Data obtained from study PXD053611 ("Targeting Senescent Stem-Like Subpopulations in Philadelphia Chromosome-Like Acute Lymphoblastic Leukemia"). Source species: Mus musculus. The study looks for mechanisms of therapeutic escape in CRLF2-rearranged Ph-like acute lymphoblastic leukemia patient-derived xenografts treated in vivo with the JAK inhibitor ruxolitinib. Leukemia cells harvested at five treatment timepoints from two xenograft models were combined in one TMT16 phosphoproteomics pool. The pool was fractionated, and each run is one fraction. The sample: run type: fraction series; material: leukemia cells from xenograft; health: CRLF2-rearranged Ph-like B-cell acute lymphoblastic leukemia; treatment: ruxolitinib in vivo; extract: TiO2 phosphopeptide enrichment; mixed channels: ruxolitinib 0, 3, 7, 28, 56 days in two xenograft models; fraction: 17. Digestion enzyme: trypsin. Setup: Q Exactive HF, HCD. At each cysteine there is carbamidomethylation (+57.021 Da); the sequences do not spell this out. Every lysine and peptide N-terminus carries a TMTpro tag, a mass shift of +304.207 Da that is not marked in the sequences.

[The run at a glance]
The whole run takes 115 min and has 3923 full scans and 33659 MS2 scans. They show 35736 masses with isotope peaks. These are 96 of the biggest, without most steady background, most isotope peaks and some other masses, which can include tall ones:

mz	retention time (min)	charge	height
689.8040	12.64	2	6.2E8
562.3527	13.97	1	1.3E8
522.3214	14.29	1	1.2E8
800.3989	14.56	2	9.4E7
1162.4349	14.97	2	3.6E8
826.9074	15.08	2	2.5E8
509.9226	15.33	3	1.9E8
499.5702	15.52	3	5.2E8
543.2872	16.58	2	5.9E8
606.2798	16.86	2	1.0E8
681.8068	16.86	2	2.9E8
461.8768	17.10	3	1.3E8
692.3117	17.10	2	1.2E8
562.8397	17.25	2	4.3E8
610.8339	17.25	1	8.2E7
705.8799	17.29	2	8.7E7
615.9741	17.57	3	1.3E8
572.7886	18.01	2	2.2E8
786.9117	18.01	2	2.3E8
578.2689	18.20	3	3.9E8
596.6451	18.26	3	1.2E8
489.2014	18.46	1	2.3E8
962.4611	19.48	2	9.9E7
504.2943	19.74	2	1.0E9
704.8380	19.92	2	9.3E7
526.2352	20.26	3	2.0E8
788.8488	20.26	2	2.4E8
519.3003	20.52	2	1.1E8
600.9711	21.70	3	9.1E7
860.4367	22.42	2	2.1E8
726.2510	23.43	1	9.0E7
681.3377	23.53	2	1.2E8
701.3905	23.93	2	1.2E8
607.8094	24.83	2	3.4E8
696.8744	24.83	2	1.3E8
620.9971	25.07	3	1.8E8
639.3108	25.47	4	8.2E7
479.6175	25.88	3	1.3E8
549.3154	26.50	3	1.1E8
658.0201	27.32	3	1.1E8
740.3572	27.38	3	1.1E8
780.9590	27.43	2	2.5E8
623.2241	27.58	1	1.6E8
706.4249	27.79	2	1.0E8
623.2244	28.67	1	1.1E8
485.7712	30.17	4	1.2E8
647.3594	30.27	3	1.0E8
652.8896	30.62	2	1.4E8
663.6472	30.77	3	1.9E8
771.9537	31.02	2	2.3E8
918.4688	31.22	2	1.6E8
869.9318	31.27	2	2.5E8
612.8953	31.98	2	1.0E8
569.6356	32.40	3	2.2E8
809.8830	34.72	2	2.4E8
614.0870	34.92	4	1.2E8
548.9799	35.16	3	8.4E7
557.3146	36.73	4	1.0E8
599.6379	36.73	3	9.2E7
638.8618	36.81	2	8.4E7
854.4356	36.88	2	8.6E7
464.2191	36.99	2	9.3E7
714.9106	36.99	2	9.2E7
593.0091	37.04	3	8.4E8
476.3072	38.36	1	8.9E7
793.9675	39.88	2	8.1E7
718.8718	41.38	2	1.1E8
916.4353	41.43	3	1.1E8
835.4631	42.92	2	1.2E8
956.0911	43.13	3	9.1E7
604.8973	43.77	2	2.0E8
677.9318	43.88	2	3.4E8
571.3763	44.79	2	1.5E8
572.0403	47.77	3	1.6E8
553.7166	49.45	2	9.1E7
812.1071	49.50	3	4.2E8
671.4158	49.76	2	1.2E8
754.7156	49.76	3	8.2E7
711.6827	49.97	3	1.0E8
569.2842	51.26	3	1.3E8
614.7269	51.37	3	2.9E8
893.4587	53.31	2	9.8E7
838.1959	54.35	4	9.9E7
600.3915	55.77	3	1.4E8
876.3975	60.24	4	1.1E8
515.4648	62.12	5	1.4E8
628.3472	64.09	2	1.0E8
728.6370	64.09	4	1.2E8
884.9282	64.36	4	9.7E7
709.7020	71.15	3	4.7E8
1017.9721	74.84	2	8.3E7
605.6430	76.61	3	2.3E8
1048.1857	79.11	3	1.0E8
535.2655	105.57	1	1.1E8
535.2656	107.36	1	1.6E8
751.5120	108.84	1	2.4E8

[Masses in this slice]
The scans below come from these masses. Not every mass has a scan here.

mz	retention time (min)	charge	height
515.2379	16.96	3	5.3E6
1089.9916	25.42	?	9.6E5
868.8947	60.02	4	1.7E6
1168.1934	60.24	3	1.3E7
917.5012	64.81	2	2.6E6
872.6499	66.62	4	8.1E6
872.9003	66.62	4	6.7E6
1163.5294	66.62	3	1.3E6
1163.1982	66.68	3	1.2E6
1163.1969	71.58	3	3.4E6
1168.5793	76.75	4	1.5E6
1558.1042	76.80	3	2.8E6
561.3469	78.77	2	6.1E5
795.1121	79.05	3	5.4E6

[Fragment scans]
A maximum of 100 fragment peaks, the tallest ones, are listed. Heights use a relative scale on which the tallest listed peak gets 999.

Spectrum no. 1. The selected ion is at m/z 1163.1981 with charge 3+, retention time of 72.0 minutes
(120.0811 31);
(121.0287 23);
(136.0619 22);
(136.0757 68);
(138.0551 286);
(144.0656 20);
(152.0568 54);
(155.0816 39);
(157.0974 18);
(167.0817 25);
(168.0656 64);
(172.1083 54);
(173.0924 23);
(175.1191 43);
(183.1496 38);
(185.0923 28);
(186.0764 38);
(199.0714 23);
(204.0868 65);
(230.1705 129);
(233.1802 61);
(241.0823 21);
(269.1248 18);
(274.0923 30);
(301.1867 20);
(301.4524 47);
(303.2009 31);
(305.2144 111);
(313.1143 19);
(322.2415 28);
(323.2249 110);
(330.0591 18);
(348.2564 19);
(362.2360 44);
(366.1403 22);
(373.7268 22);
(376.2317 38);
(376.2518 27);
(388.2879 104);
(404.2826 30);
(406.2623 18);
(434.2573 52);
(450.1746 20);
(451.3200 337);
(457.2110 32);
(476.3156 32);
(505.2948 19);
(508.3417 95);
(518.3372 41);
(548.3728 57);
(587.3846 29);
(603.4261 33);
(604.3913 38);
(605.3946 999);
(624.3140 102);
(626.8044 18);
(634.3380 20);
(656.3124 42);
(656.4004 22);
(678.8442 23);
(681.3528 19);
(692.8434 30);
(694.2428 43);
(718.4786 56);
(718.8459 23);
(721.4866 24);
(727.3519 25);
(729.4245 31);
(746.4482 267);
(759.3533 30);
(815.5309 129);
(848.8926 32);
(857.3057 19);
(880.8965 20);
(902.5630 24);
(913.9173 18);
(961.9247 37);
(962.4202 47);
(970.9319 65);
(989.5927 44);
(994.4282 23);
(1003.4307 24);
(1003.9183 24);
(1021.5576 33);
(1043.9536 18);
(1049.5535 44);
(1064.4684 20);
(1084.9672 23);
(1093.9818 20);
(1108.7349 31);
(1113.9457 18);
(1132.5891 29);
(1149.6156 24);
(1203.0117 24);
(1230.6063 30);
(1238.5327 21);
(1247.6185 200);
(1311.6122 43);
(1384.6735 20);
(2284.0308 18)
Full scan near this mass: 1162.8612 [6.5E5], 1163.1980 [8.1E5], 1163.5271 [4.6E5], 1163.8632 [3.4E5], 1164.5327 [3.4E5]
Peak annotations: imm Y = 136.08; int PG = 155.08; int SP-CO = 157.10; int SP-H2O = 167.08; int SP = 185.09; y3++ = 303.20; tag ion = 305.21; b1 = 362.24; b4++ = 373.73; y1 = 451.32; y2 = 508.34; b2 = 518.34; y3-H2O = 587.38; a3 = 603.43; y3 = 605.39; b9++ = 656.31; y4 = 718.48; b4-NH3 = 729.42; b4 = 746.45; b11-H3PO4++ = 759.35; y5 = 815.53; b13-H3PO4++ = 880.90; y6 = 902.56; y7 = 989.59; a7 = 1021.56; b7 = 1049.55; b8-CH4SO = 1132.59; b9-CH4SO = 1247.62; b9 = 1311.61; b10-CH4SO = 1384.67
First choice: GRLDSSEM(ox)DHS(ph)ENEDYTMSSPLPGK at M+1 [95%]

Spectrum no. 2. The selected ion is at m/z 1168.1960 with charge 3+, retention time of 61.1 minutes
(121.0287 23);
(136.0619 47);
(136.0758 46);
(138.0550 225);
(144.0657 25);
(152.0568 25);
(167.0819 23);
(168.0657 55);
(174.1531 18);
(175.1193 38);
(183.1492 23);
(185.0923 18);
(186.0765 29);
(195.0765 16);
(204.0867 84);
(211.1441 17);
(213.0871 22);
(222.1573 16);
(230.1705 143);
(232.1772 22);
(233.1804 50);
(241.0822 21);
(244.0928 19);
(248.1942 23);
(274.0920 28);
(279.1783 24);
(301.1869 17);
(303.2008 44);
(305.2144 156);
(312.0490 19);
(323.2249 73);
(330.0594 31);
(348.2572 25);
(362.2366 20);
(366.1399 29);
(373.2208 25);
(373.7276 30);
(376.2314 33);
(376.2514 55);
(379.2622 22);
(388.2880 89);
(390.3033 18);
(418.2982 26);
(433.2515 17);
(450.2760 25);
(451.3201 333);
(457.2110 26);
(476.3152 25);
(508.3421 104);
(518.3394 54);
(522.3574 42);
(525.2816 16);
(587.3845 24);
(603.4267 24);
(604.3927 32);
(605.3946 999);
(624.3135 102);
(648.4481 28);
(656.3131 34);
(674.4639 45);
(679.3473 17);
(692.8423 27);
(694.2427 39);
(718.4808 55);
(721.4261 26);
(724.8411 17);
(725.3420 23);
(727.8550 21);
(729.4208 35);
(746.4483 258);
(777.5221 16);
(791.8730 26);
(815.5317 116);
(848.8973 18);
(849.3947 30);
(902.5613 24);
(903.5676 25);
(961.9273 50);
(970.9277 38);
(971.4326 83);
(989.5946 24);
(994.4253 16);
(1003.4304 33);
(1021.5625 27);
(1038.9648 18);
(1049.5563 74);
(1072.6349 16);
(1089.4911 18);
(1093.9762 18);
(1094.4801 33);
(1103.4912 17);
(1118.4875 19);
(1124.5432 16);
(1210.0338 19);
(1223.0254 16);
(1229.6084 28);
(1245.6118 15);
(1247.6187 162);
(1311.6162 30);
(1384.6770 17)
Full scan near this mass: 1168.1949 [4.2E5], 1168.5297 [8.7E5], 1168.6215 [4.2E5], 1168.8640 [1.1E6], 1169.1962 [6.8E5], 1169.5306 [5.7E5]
Peak annotations: imm Y = 136.08; int SP-H2O = 167.08; int PL-CO = 183.15; int SP = 185.09; int PL = 211.14; int EN = 244.09; y3++ = 303.20; tag ion = 305.21; b1 = 362.24; b4++ = 373.73; y1 = 451.32; y2 = 508.34; b2 = 518.34; b7++ = 525.28; y3-H2O = 587.38; a3 = 603.43; y3 = 605.39; b9++ = 656.31; y4 = 718.48; b10++ = 724.84; b10++ 13C = 725.34; b4-NH3 = 729.42; b4 = 746.45; y5 = 815.53; y6 = 902.56; y6 13C = 903.57; y7 = 989.59; b15-NH3++ = 1003.43; a7 = 1021.56; b7 = 1049.56; y8-CH4SO = 1072.63; b9-CH4SO = 1247.62; b9 = 1311.62; b10-CH4SO = 1384.68
First choice: GRLDSSEM(ox)DHSENEDY(ph)TM(ox)SSPLPGK [35%] or GRLDSSEM(ox)DHSENEDYT(ph)M(ox)SSPLPGK [30%] or GRLDSSEM(ox)DHS(ph)ENEDYTM(ox)SSPLPGK [30%]
Same sequence; the site is what is uncertain.

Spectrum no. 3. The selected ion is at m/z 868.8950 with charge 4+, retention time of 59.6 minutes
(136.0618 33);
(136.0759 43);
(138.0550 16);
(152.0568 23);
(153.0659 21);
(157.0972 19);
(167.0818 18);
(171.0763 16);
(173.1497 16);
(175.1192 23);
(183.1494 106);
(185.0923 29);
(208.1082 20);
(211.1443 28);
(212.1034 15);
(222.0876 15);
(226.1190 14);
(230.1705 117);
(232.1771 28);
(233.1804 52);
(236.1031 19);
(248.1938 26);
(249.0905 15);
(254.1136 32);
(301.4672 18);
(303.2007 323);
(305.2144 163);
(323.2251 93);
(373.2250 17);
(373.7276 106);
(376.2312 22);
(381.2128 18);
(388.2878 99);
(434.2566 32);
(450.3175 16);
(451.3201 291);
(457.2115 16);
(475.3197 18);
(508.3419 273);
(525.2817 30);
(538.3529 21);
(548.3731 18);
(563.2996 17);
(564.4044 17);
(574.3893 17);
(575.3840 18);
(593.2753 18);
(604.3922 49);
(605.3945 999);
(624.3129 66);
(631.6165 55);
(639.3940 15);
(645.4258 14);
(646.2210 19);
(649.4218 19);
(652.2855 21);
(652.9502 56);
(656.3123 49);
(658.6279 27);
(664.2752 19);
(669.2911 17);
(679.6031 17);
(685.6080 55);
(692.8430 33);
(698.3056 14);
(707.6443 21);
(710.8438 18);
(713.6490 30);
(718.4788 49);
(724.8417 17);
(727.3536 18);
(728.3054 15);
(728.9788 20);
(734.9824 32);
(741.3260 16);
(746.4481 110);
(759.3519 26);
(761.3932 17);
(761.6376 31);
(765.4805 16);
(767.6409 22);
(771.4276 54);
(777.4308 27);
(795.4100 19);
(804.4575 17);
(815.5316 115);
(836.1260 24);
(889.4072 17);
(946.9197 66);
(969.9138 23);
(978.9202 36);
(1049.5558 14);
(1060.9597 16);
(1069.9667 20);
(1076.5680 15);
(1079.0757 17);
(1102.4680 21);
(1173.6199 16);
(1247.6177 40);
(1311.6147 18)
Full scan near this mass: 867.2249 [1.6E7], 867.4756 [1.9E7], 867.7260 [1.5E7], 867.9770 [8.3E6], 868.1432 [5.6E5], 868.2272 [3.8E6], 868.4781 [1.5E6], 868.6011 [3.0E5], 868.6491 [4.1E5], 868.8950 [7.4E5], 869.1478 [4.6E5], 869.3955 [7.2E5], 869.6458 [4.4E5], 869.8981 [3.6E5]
Peak annotations: imm Y = 136.08; int SP-CO = 157.10; int SP-H2O = 167.08; int PL-CO = 183.15; int SP = 185.09; int PL = 211.14; y3++ = 303.20; tag ion = 305.21; b4++ = 373.73; y1 = 451.32; y2 = 508.34; b7++ = 525.28; y3 = 605.39; b14+++ = 631.62; y4 = 718.48; b4 = 746.45; y5 = 815.53; b14++ = 946.92; b7 = 1049.56
First choice: GRLDSSEMDHSEN(deam)EDY(ph)TMSSPLPGK at M+1 [75%] or GRLDSSEMDHSENEDYTMSS(ph)PLPGK at M+2 [10%] or something else [15%]

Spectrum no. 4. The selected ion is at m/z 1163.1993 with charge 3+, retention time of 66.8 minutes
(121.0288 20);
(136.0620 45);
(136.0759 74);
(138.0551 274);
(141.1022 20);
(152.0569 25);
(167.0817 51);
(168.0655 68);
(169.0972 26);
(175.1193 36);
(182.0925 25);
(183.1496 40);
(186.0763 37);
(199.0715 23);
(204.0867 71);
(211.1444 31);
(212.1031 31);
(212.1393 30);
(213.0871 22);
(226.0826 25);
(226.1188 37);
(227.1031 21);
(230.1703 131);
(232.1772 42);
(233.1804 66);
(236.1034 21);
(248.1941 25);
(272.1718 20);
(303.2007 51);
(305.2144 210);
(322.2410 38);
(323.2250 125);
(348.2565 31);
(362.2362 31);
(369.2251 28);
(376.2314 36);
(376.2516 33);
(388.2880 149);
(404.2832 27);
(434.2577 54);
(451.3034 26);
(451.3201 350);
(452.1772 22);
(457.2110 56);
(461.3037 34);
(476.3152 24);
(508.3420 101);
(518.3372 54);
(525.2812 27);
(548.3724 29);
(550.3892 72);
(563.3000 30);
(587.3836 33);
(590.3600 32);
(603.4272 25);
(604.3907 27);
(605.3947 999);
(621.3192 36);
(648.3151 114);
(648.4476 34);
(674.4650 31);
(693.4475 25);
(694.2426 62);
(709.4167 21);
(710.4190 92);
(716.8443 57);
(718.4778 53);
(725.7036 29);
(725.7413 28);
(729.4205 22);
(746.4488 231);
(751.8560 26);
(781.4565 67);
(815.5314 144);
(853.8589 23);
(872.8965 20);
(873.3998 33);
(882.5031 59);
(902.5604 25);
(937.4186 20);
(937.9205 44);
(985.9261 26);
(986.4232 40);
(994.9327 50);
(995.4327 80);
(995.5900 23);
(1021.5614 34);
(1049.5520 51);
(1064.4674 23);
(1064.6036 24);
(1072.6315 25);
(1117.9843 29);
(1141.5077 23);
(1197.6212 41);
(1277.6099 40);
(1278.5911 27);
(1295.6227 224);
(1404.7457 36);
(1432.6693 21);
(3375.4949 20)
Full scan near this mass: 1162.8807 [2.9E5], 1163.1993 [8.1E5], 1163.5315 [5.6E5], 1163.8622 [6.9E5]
Peak annotations: imm Y = 136.08; int PL-CO = 183.15; int PL = 211.14; y3++ = 303.20; tag ion = 305.21; b1 = 362.24; y1 = 451.32; y2 = 508.34; b2 = 518.34; b7++ = 525.28; y3-H2O = 587.38; a3 = 603.43; y3 = 605.39; b9++ = 648.32; b10++ = 716.84; y4 = 718.48; b4-NH3 = 729.42; b4 = 746.45; y5 = 815.53; b13-H3PO4++ = 872.90; b13-H3PO4++ 13C = 873.40; y6 = 902.56; b14-H3PO4++ = 937.42; b14-H3PO4++ 13C = 937.92; b15-H3PO4++ = 994.93; b15-H3PO4++ 13C = 995.43; a7 = 1021.56; b7 = 1049.55; y8-CH4SO = 1072.63; b9-H2O = 1277.61; b9-NH3 = 1278.59; b9 = 1295.62; b10 = 1432.67
First choice: GRLDSSEMDHS(ph)ENEDYTM(ox)SSPLPGK at M+1 [99%]

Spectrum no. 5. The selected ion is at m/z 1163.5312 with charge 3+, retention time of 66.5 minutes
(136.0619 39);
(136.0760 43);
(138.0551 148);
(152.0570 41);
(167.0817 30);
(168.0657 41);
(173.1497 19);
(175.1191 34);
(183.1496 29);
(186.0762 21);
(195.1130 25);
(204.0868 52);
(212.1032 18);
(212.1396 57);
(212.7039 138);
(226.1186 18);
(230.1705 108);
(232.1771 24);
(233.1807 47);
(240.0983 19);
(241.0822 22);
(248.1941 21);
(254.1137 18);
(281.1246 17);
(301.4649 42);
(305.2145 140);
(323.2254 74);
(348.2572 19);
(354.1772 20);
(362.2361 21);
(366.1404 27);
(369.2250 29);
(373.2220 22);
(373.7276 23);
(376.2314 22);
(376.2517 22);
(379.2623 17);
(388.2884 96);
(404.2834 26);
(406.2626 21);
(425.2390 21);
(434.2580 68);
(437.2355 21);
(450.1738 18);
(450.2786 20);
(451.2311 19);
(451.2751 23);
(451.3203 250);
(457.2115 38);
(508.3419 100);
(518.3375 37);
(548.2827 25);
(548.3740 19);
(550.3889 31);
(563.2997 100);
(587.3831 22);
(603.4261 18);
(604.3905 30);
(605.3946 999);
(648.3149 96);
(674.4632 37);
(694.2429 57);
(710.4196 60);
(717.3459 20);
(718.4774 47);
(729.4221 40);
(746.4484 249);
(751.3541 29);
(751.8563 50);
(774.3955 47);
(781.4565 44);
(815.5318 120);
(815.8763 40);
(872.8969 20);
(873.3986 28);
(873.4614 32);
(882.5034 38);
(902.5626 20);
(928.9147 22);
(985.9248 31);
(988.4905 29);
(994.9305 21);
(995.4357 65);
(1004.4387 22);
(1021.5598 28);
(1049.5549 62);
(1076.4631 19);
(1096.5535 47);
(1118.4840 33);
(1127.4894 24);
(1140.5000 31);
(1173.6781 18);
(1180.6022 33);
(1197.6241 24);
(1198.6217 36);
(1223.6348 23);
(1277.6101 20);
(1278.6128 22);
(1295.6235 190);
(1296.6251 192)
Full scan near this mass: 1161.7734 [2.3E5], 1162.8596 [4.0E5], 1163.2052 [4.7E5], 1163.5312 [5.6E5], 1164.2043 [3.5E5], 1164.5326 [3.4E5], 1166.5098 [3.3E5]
Peak annotations: imm Y = 136.08; tag ion = 305.21; b1 = 362.24; b4++ = 373.73; y1 = 451.32; y2 = 508.34; b2 = 518.34; y3-H2O = 587.38; a3 = 603.43; y3 = 605.39; b9++ = 648.31; y4 = 718.48; b4-NH3 = 729.42; b4 = 746.45; b11-H3PO4++ = 751.35; b11-H3PO4++ 13C = 751.86; y5 = 815.53; b12-H3PO4++ = 815.88; b13-H3PO4++ = 872.90; b13-H3PO4++ 13C = 873.40; y6 = 902.56; b15-H3PO4++ = 994.93; b15-H3PO4++ 13C = 995.44; a7 = 1021.56; b7 = 1049.55; b16-H3PO4++ = 1076.46; y9-CH4SO = 1173.68; b8 = 1180.60; b9-H2O = 1277.61; b9-H2O 13C = 1278.61; b9 = 1295.62; b9 13C = 1296.63
First choice: GRLDSSEMDHS(ph)ENEDYTM(ox)SSPLPGK at M+2 [99%]

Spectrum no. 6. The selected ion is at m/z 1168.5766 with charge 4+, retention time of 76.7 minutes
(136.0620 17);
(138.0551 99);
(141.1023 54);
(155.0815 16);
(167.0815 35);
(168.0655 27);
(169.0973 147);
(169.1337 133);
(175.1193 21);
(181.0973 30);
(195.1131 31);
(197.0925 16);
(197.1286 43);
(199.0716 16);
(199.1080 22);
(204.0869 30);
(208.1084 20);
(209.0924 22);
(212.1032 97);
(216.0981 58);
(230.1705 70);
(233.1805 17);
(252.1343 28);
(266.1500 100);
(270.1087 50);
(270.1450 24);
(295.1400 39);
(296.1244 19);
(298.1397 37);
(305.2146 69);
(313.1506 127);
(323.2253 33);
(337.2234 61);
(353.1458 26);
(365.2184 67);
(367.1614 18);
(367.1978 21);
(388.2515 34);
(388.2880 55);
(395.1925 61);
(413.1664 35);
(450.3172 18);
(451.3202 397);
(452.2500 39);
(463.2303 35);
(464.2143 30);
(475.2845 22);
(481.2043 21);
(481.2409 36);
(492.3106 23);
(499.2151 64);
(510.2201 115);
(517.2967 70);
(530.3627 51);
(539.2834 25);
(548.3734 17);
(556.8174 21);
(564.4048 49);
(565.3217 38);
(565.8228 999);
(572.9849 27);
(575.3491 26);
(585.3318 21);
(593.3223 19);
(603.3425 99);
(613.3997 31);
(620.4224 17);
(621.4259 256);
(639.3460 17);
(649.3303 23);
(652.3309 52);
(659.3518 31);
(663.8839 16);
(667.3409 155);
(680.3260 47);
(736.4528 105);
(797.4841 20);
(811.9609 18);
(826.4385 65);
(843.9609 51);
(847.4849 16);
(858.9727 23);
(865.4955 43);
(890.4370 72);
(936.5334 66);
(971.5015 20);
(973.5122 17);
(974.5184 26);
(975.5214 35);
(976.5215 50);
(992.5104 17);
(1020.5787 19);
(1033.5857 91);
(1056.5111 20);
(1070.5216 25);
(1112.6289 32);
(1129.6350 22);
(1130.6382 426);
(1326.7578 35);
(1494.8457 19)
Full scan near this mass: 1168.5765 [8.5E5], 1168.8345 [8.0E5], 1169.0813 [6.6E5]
Peak annotations: int PA-CO = 141.10; int PG = 155.08; int PA = 169.10; int PV-CO = 169.13; int TP-H2O = 181.10; int PP = 195.11; int PV = 197.13; int TP = 199.11; int SQ = 216.10; int TPA-H2O = 252.13; int PAP = 266.15; int PGD = 270.11; int TPA = 270.15; int SQP-H2O = 295.14; int PAE = 298.14; tag ion = 305.21; int SQP = 313.15; int PAPV = 365.22; int TPAP = 367.20; int PPAE = 395.19; int PAED = 413.17; y1 = 451.32; b1 = 452.25; b2-CH4SO = 475.28; int PGDTQ = 499.22; int PPAED = 510.22; y7++ = 517.30; int PK = 530.36; b2 = 539.28; y8-H2O++ = 556.82; y2 = 564.40; y8++ = 565.82; b3-CH4SO = 603.34; y3 = 621.43; a3 = 639.35; b3-H2O = 649.33; y10++ = 663.88; b3 = 667.34; y4 = 736.45; y5-H2O = 847.48; y5 = 865.50; b6-H3PO4 = 890.44; y6 = 936.53; int PS(ph)PKTP = 992.51; y7 = 1033.59; y8-H2O = 1112.63; y8 = 1130.64; y10 = 1326.76; y12 = 1494.85
First choice: M(ox)SQPGS(ph)PS(ph)PKTPTPSTPGDTQPN(deam)TPAPVPPAEDGIK [25%] or M(ox)SQPGS(ph)PS(ph)PKTPTPSTPGDTQPNTPAPVPPAEDGIK at M+1 [10%] or M(ox)SQPGS(ph)PS(ph)PKTPTPSTPGDTQ(deam)PNTPAPVPPAEDGIK [5%] or M(ox)SQPGS(ph)PSPKTPTPSTPGDTQPNT(ph)PAPVPPAEDGIK at M+1 [5%] or something else [55%]

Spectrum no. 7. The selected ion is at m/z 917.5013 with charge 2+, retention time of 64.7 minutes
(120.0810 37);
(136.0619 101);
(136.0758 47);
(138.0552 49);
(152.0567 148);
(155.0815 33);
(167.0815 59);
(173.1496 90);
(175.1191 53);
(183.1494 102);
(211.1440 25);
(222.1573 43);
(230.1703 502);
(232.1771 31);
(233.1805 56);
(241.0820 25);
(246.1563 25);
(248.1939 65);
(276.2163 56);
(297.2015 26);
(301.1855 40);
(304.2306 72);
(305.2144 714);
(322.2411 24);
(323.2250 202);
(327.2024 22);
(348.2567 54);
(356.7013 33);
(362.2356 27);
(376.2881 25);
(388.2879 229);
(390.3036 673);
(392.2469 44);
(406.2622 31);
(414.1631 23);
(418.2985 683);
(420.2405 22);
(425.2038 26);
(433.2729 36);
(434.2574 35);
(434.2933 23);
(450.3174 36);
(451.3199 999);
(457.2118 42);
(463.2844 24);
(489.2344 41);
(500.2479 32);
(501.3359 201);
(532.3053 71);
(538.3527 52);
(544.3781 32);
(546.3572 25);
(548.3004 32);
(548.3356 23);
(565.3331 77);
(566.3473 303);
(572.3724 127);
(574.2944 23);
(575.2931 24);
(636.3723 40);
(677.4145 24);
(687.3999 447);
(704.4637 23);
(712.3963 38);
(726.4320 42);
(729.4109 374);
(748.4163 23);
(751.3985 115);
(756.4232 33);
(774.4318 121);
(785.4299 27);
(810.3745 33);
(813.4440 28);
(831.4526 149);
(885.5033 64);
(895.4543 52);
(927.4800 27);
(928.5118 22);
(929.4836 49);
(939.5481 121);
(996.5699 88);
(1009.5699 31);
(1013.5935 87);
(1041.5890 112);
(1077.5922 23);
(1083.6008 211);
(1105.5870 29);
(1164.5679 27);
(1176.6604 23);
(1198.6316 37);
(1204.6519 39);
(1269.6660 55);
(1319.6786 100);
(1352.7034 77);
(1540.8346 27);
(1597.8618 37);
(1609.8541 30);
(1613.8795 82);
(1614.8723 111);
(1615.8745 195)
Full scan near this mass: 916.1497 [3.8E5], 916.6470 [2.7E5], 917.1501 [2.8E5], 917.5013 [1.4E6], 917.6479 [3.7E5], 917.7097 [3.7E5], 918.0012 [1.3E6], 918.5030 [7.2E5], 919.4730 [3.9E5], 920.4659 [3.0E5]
Peak annotations: imm Y = 136.08; tag ion = 305.21; a1 = 390.30; b1 = 418.30; y1-NH3 = 434.29; y1 = 451.32; int PIYD = 489.23; b2-CH4SO = 501.34; y2-H2O = 548.34; b2 = 565.33; y2 = 566.35; b3-CH4SO = 572.37; b3 = 636.37; b4-CH4SO = 687.40; y3 = 729.41; b4 = 751.40; b5-CH4SO = 774.43; b6-CH4SO = 831.45; prec-CH4SO++ = 885.50; b6 = 895.45; b7-CH4SO = 928.51; y5 = 939.55; y6 = 996.57; b8-CH4SO = 1041.59; a8 = 1077.59; y7 = 1083.60; b8 = 1105.59; y8 = 1198.63; b9-CH4SO = 1204.65; y9 = 1269.67; b10-CH4SO = 1319.68; y10-CH4SO = 1352.70
First choice: IM(ox)ADSGPIYDK [99%]

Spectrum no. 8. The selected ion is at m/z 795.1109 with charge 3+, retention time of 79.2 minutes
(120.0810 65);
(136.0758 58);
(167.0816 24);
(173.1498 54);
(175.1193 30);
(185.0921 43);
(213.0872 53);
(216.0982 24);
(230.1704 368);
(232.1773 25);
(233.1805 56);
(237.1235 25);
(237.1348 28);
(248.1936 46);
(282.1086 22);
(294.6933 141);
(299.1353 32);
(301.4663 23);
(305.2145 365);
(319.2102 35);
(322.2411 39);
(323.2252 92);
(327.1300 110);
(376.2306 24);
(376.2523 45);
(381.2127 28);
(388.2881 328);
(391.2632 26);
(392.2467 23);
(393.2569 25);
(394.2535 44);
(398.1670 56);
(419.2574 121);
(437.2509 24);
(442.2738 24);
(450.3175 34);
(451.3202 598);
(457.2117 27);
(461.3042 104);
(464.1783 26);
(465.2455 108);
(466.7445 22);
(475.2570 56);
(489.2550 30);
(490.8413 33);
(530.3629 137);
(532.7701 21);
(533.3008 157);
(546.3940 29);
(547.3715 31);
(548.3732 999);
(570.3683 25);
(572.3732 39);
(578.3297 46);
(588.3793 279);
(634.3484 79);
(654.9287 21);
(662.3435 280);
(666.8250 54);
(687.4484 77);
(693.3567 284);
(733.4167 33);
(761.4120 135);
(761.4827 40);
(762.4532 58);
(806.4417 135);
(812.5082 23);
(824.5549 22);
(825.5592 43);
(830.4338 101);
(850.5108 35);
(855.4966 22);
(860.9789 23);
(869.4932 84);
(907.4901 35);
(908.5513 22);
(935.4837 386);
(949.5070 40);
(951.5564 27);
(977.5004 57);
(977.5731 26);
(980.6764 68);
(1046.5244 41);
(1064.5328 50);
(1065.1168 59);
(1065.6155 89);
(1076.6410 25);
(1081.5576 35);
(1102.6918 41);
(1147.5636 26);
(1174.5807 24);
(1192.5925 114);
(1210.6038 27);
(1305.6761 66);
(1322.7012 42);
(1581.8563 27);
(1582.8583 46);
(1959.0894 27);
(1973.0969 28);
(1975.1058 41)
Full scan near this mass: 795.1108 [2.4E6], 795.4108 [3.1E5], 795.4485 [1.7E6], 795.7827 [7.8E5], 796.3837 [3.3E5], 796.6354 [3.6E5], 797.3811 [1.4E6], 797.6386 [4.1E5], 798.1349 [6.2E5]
Peak annotations: imm F = 120.08; tag ion = 305.21; a1 = 391.26; b1 = 419.26; y1 = 451.32; y3++ = 490.84; y2-H2O = 530.36; b2 = 533.30; y2 = 548.37; a3 = 634.35; y6++ = 654.93; b3 = 662.34; a4 = 733.42; b4 = 761.41; int SQIK = 761.48; prec-H3PO4+++ = 762.45; y9-H3PO4++ = 812.51; b5-H3PO4 = 830.43; b10-H3PO4++ = 869.49; b6-H3PO4 = 977.50; y3 = 980.68; b7-H3PO4 = 1064.53; b8-H3PO4 = 1192.59; b9-H3PO4 = 1305.68
First choice: NNEVS(ph)FSQIKPK [98%]

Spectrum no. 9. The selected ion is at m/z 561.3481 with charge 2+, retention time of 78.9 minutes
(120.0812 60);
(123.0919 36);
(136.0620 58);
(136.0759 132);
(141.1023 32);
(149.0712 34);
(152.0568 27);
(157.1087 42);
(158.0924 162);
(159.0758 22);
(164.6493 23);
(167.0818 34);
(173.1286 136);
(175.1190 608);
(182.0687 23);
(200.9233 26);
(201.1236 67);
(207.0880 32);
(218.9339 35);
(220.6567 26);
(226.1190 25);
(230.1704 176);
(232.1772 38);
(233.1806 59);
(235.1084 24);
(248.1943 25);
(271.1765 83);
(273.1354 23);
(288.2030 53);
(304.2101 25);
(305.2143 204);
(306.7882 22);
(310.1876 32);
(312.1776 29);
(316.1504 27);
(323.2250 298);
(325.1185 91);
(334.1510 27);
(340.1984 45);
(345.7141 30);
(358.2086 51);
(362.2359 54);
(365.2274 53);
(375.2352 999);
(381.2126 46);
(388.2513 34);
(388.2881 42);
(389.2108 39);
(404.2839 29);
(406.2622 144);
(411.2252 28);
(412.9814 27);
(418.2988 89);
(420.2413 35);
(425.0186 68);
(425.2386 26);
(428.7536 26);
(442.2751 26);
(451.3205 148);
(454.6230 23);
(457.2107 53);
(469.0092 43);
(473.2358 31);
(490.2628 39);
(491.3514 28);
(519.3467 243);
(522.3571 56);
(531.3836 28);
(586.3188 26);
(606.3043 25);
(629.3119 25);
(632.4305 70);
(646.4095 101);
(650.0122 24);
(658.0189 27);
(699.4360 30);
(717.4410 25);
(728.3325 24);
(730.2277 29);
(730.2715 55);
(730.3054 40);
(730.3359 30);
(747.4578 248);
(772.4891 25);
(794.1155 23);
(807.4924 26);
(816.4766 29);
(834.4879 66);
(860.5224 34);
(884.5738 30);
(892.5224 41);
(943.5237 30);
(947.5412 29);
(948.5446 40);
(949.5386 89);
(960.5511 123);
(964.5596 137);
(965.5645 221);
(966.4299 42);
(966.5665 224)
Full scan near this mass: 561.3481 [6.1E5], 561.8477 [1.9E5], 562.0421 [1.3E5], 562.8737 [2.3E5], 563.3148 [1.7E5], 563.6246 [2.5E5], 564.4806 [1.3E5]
Peak annotations: y1-H2O = 157.11; y1-NH3 = 158.09; y1 = 175.12; y2-NH3 = 271.18; y2 = 288.20; tag ion = 305.21; int LDS = 316.15; y3-NH3 = 358.21; y3 = 375.24; b1 = 406.26; y4-NH3 = 473.24; y4 = 490.26; a2 = 491.35; b2 = 519.35; y5-NH3 = 586.32; b3 = 632.43; b4 = 747.46; b5-H2O = 816.48; b5 = 834.49
First choice: TLLDSLR [98%]

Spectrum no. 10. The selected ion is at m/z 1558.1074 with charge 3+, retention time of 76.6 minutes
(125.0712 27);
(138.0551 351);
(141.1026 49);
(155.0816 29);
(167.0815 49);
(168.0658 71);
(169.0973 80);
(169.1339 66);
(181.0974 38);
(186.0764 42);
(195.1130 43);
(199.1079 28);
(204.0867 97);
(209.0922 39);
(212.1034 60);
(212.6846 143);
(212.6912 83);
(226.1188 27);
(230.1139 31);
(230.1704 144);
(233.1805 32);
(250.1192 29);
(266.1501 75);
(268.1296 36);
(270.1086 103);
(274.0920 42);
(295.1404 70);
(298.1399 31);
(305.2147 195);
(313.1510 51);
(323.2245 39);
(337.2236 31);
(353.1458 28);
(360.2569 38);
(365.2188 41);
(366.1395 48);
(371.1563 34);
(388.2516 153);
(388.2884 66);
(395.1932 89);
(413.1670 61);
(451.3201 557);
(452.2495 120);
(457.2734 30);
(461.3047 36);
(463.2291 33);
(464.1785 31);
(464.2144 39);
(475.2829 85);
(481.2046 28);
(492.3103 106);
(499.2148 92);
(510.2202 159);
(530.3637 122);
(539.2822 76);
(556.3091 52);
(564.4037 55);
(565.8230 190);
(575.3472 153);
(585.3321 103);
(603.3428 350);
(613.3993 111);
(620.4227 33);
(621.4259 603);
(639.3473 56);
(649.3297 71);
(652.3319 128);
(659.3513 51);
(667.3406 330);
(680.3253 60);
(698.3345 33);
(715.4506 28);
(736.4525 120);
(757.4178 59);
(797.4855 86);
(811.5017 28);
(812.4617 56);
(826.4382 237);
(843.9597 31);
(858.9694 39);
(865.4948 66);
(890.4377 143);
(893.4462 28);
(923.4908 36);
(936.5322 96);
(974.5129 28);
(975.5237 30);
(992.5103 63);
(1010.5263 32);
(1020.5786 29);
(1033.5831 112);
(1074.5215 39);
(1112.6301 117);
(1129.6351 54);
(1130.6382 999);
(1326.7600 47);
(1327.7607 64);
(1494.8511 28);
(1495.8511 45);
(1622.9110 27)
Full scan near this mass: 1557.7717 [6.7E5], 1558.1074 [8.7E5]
Peak annotations: int PA-CO = 141.10; int PG = 155.08; int PA = 169.10; int TP-H2O = 181.10; int PP = 195.11; int TP = 199.11; int PN = 212.10; int QP = 226.12; int TQ = 230.11; int PAP = 266.15; int PGD = 270.11; int SQP-H2O = 295.14; int PAE = 298.14; tag ion = 305.21; int SQP = 313.15; int PAPV = 365.22; int TPGD = 371.16; int PPAE = 395.19; int PAED = 413.17; y1 = 451.32; b1 = 452.25; b2-CH4SO = 475.28; int PGDTQ = 499.21; int PPAED = 510.22; int PK = 530.36; b2 = 539.28; y2 = 564.40; y8++ = 565.82; b3-CH4SO = 603.34; y3 = 621.43; a3 = 639.35; b3-H2O = 649.33; b3 = 667.34; y4 = 736.45; b5-CH4SO = 757.42; y5 = 865.49; b6-H3PO4 = 890.44; b11-NH3++ = 893.45; y6 = 936.53; y7 = 1033.58; b8-H3PO4 = 1074.52; y8-H2O = 1112.63; y8 = 1130.64; y10 = 1326.76; y10 13C = 1327.76; y12 = 1494.85; y12 13C = 1495.85
First choice: M(ox)SQPGS(ph)PSPKTPTPSTPGDTQPNT(ph)PAPVPPAEDGIK at M+2 [30%] or M(ox)SQPGS(ph)PSPKTPTPST(ph)PGDTQPNTPAPVPPAEDGIK at M+2 [5%] or M(ox)SQPGSPS(ph)PKTPTPSTPGDTQPNT(ph)PAPVPPAEDGIK at M+2 [5%] or M(ox)SQPGS(ph)PSPKTPT(ph)PSTPGDTQPNTPAPVPPAEDGIK at M+2 [5%] or something else [55%]
Same sequence; the site is what is uncertain.

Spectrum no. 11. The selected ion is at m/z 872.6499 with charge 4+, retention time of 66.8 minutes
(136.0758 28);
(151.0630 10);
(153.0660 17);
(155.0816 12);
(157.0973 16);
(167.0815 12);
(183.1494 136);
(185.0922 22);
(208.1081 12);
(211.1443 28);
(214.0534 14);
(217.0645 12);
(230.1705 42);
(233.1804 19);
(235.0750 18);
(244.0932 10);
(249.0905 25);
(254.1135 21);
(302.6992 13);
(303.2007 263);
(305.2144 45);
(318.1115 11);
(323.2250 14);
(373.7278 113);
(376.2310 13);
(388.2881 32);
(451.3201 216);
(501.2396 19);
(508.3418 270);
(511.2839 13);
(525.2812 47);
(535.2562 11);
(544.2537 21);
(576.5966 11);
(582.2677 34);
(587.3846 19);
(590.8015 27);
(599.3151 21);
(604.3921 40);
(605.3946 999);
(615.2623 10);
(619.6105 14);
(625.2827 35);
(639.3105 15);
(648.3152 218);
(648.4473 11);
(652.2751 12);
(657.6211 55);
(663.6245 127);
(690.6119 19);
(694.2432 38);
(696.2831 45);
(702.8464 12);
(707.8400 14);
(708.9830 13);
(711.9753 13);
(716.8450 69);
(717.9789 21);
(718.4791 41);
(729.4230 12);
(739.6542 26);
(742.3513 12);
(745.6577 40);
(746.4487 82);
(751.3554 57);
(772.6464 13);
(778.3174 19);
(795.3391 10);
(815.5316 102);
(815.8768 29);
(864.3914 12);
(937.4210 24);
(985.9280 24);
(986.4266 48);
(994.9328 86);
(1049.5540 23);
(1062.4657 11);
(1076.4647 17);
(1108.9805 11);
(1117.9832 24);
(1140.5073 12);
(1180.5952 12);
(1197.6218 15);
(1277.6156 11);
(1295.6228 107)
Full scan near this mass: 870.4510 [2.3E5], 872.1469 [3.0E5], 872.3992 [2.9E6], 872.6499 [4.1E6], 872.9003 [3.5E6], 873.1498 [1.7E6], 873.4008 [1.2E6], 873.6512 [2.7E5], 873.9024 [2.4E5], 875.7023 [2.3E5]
Peak annotations: imm Y = 136.08; int PG = 155.08; int SP-CO = 157.10; int SP-H2O = 167.08; int PL-CO = 183.15; int SP = 185.09; int PL = 211.14; int M(ox)S-H2O = 217.06; int M(ox)S = 235.08; int EN = 244.09; int TM(ox) = 249.09; y3++ = 303.20; tag ion = 305.21; b4++ = 373.73; y1 = 451.32; y2 = 508.34; b7++ = 525.28; y3-H2O = 587.38; b8++ = 590.80; y3 = 605.39; b9-H2O++ = 639.31; b9++ = 648.32; b15+++ = 696.28; b10-H2O++ = 707.84; b10++ = 716.85; y4 = 718.48; b4-NH3 = 729.42; b4 = 746.45; b11-H3PO4++ = 751.36; y5 = 815.53; b12-H3PO4++ = 815.88; b14-H3PO4++ = 937.42; b15-H3PO4++ = 994.93; b7 = 1049.55; b16-H3PO4++ = 1076.46; b8 = 1180.60; b9-H2O = 1277.62; b9 = 1295.62
First choice: GRLDSSEMDHS(ph)ENEDYTM(ox)SSPLPGK at M+1 [99%]

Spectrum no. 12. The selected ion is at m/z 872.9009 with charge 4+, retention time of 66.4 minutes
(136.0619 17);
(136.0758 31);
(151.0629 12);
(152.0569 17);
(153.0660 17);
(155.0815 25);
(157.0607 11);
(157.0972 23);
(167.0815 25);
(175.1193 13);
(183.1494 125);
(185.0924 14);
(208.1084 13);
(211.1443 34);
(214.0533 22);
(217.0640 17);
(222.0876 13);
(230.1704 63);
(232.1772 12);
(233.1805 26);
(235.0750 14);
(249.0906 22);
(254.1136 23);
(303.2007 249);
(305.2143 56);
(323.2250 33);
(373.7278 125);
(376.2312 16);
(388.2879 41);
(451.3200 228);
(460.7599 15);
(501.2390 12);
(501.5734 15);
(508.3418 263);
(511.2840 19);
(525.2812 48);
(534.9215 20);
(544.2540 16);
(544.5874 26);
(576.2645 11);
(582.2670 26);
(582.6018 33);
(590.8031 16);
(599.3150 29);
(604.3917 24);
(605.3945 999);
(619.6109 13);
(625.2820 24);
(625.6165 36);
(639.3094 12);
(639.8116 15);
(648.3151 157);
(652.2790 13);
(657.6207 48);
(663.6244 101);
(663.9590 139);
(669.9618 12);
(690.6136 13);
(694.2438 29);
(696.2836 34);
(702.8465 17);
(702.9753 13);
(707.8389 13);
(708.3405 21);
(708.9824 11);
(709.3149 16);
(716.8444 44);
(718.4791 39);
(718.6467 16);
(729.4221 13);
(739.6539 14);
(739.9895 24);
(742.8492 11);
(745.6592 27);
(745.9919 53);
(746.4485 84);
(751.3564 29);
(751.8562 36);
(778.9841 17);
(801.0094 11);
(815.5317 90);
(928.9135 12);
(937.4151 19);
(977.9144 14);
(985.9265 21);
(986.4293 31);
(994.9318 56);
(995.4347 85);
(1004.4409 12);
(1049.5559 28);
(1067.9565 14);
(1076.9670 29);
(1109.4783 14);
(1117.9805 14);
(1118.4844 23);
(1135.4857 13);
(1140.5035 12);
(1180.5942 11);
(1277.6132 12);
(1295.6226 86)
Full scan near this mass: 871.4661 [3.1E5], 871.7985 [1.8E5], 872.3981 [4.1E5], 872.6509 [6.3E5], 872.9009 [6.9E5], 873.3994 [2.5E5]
Peak annotations: imm Y = 136.08; int PG = 155.08; int SP-CO = 157.10; int SP-H2O = 167.08; int PL-CO = 183.15; int SP = 185.09; int PL = 211.14; int M(ox)S-H2O = 217.06; int M(ox)S = 235.08; int TM(ox) = 249.09; y3++ = 303.20; tag ion = 305.21; b4++ = 373.73; y1 = 451.32; b6++ = 460.76; y2 = 508.34; b7++ = 525.28; b8++ = 590.80; y3 = 605.39; b9-H2O++ = 639.31; b9-H2O++ 13C = 639.81; b9++ = 648.32; b15+++ = 696.28; b10-H2O++ = 707.84; b10-H2O++ 13C = 708.34; b10++ = 716.84; y4 = 718.48; b4-NH3 = 729.42; b4 = 746.45; b11-H3PO4++ = 751.36; b11-H3PO4++ 13C = 751.86; y5 = 815.53; b14-H3PO4++ = 937.42; b15-H3PO4++ = 994.93; b15-H3PO4++ 13C = 995.43; b7 = 1049.56; b8 = 1180.59; b9-H2O = 1277.61; b9 = 1295.62
First choice: GRLDSSEMDHS(ph)ENEDYTM(ox)SSPLPGK at M+2 [95%]

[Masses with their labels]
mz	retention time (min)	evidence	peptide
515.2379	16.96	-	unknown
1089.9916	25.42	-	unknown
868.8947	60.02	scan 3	GRLDSSEMDHSEN(deam)EDY(ph)TMSSPLPGK at M+1 (modification uncertain)
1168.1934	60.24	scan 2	GRLDSSEM(ox)DHSENEDY(ph)TM(ox)SSPLPGK (site uncertain)
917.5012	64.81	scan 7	IM(ox)ADSGPIYDK
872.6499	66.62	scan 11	GRLDSSEMDHS(ph)ENEDYTM(ox)SSPLPGK at M+1
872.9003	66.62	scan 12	GRLDSSEMDHS(ph)ENEDYTM(ox)SSPLPGK at M+2
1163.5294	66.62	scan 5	GRLDSSEMDHS(ph)ENEDYTM(ox)SSPLPGK at M+2
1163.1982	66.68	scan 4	GRLDSSEMDHS(ph)ENEDYTM(ox)SSPLPGK at M+1
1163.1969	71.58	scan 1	GRLDSSEM(ox)DHS(ph)ENEDYTMSSPLPGK at M+1
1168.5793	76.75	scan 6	M(ox)SQPGS(ph)PS(ph)PKTPTPSTPGDTQPN(deam)TPAPVPPAEDGIK (only a guess)
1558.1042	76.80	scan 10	M(ox)SQPGS(ph)PSPKTPTPSTPGDTQPNT(ph)PAPVPPAEDGIK at M+2 (only a guess)
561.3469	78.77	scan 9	TLLDSLR
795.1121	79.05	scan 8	NNEVS(ph)FSQIKPK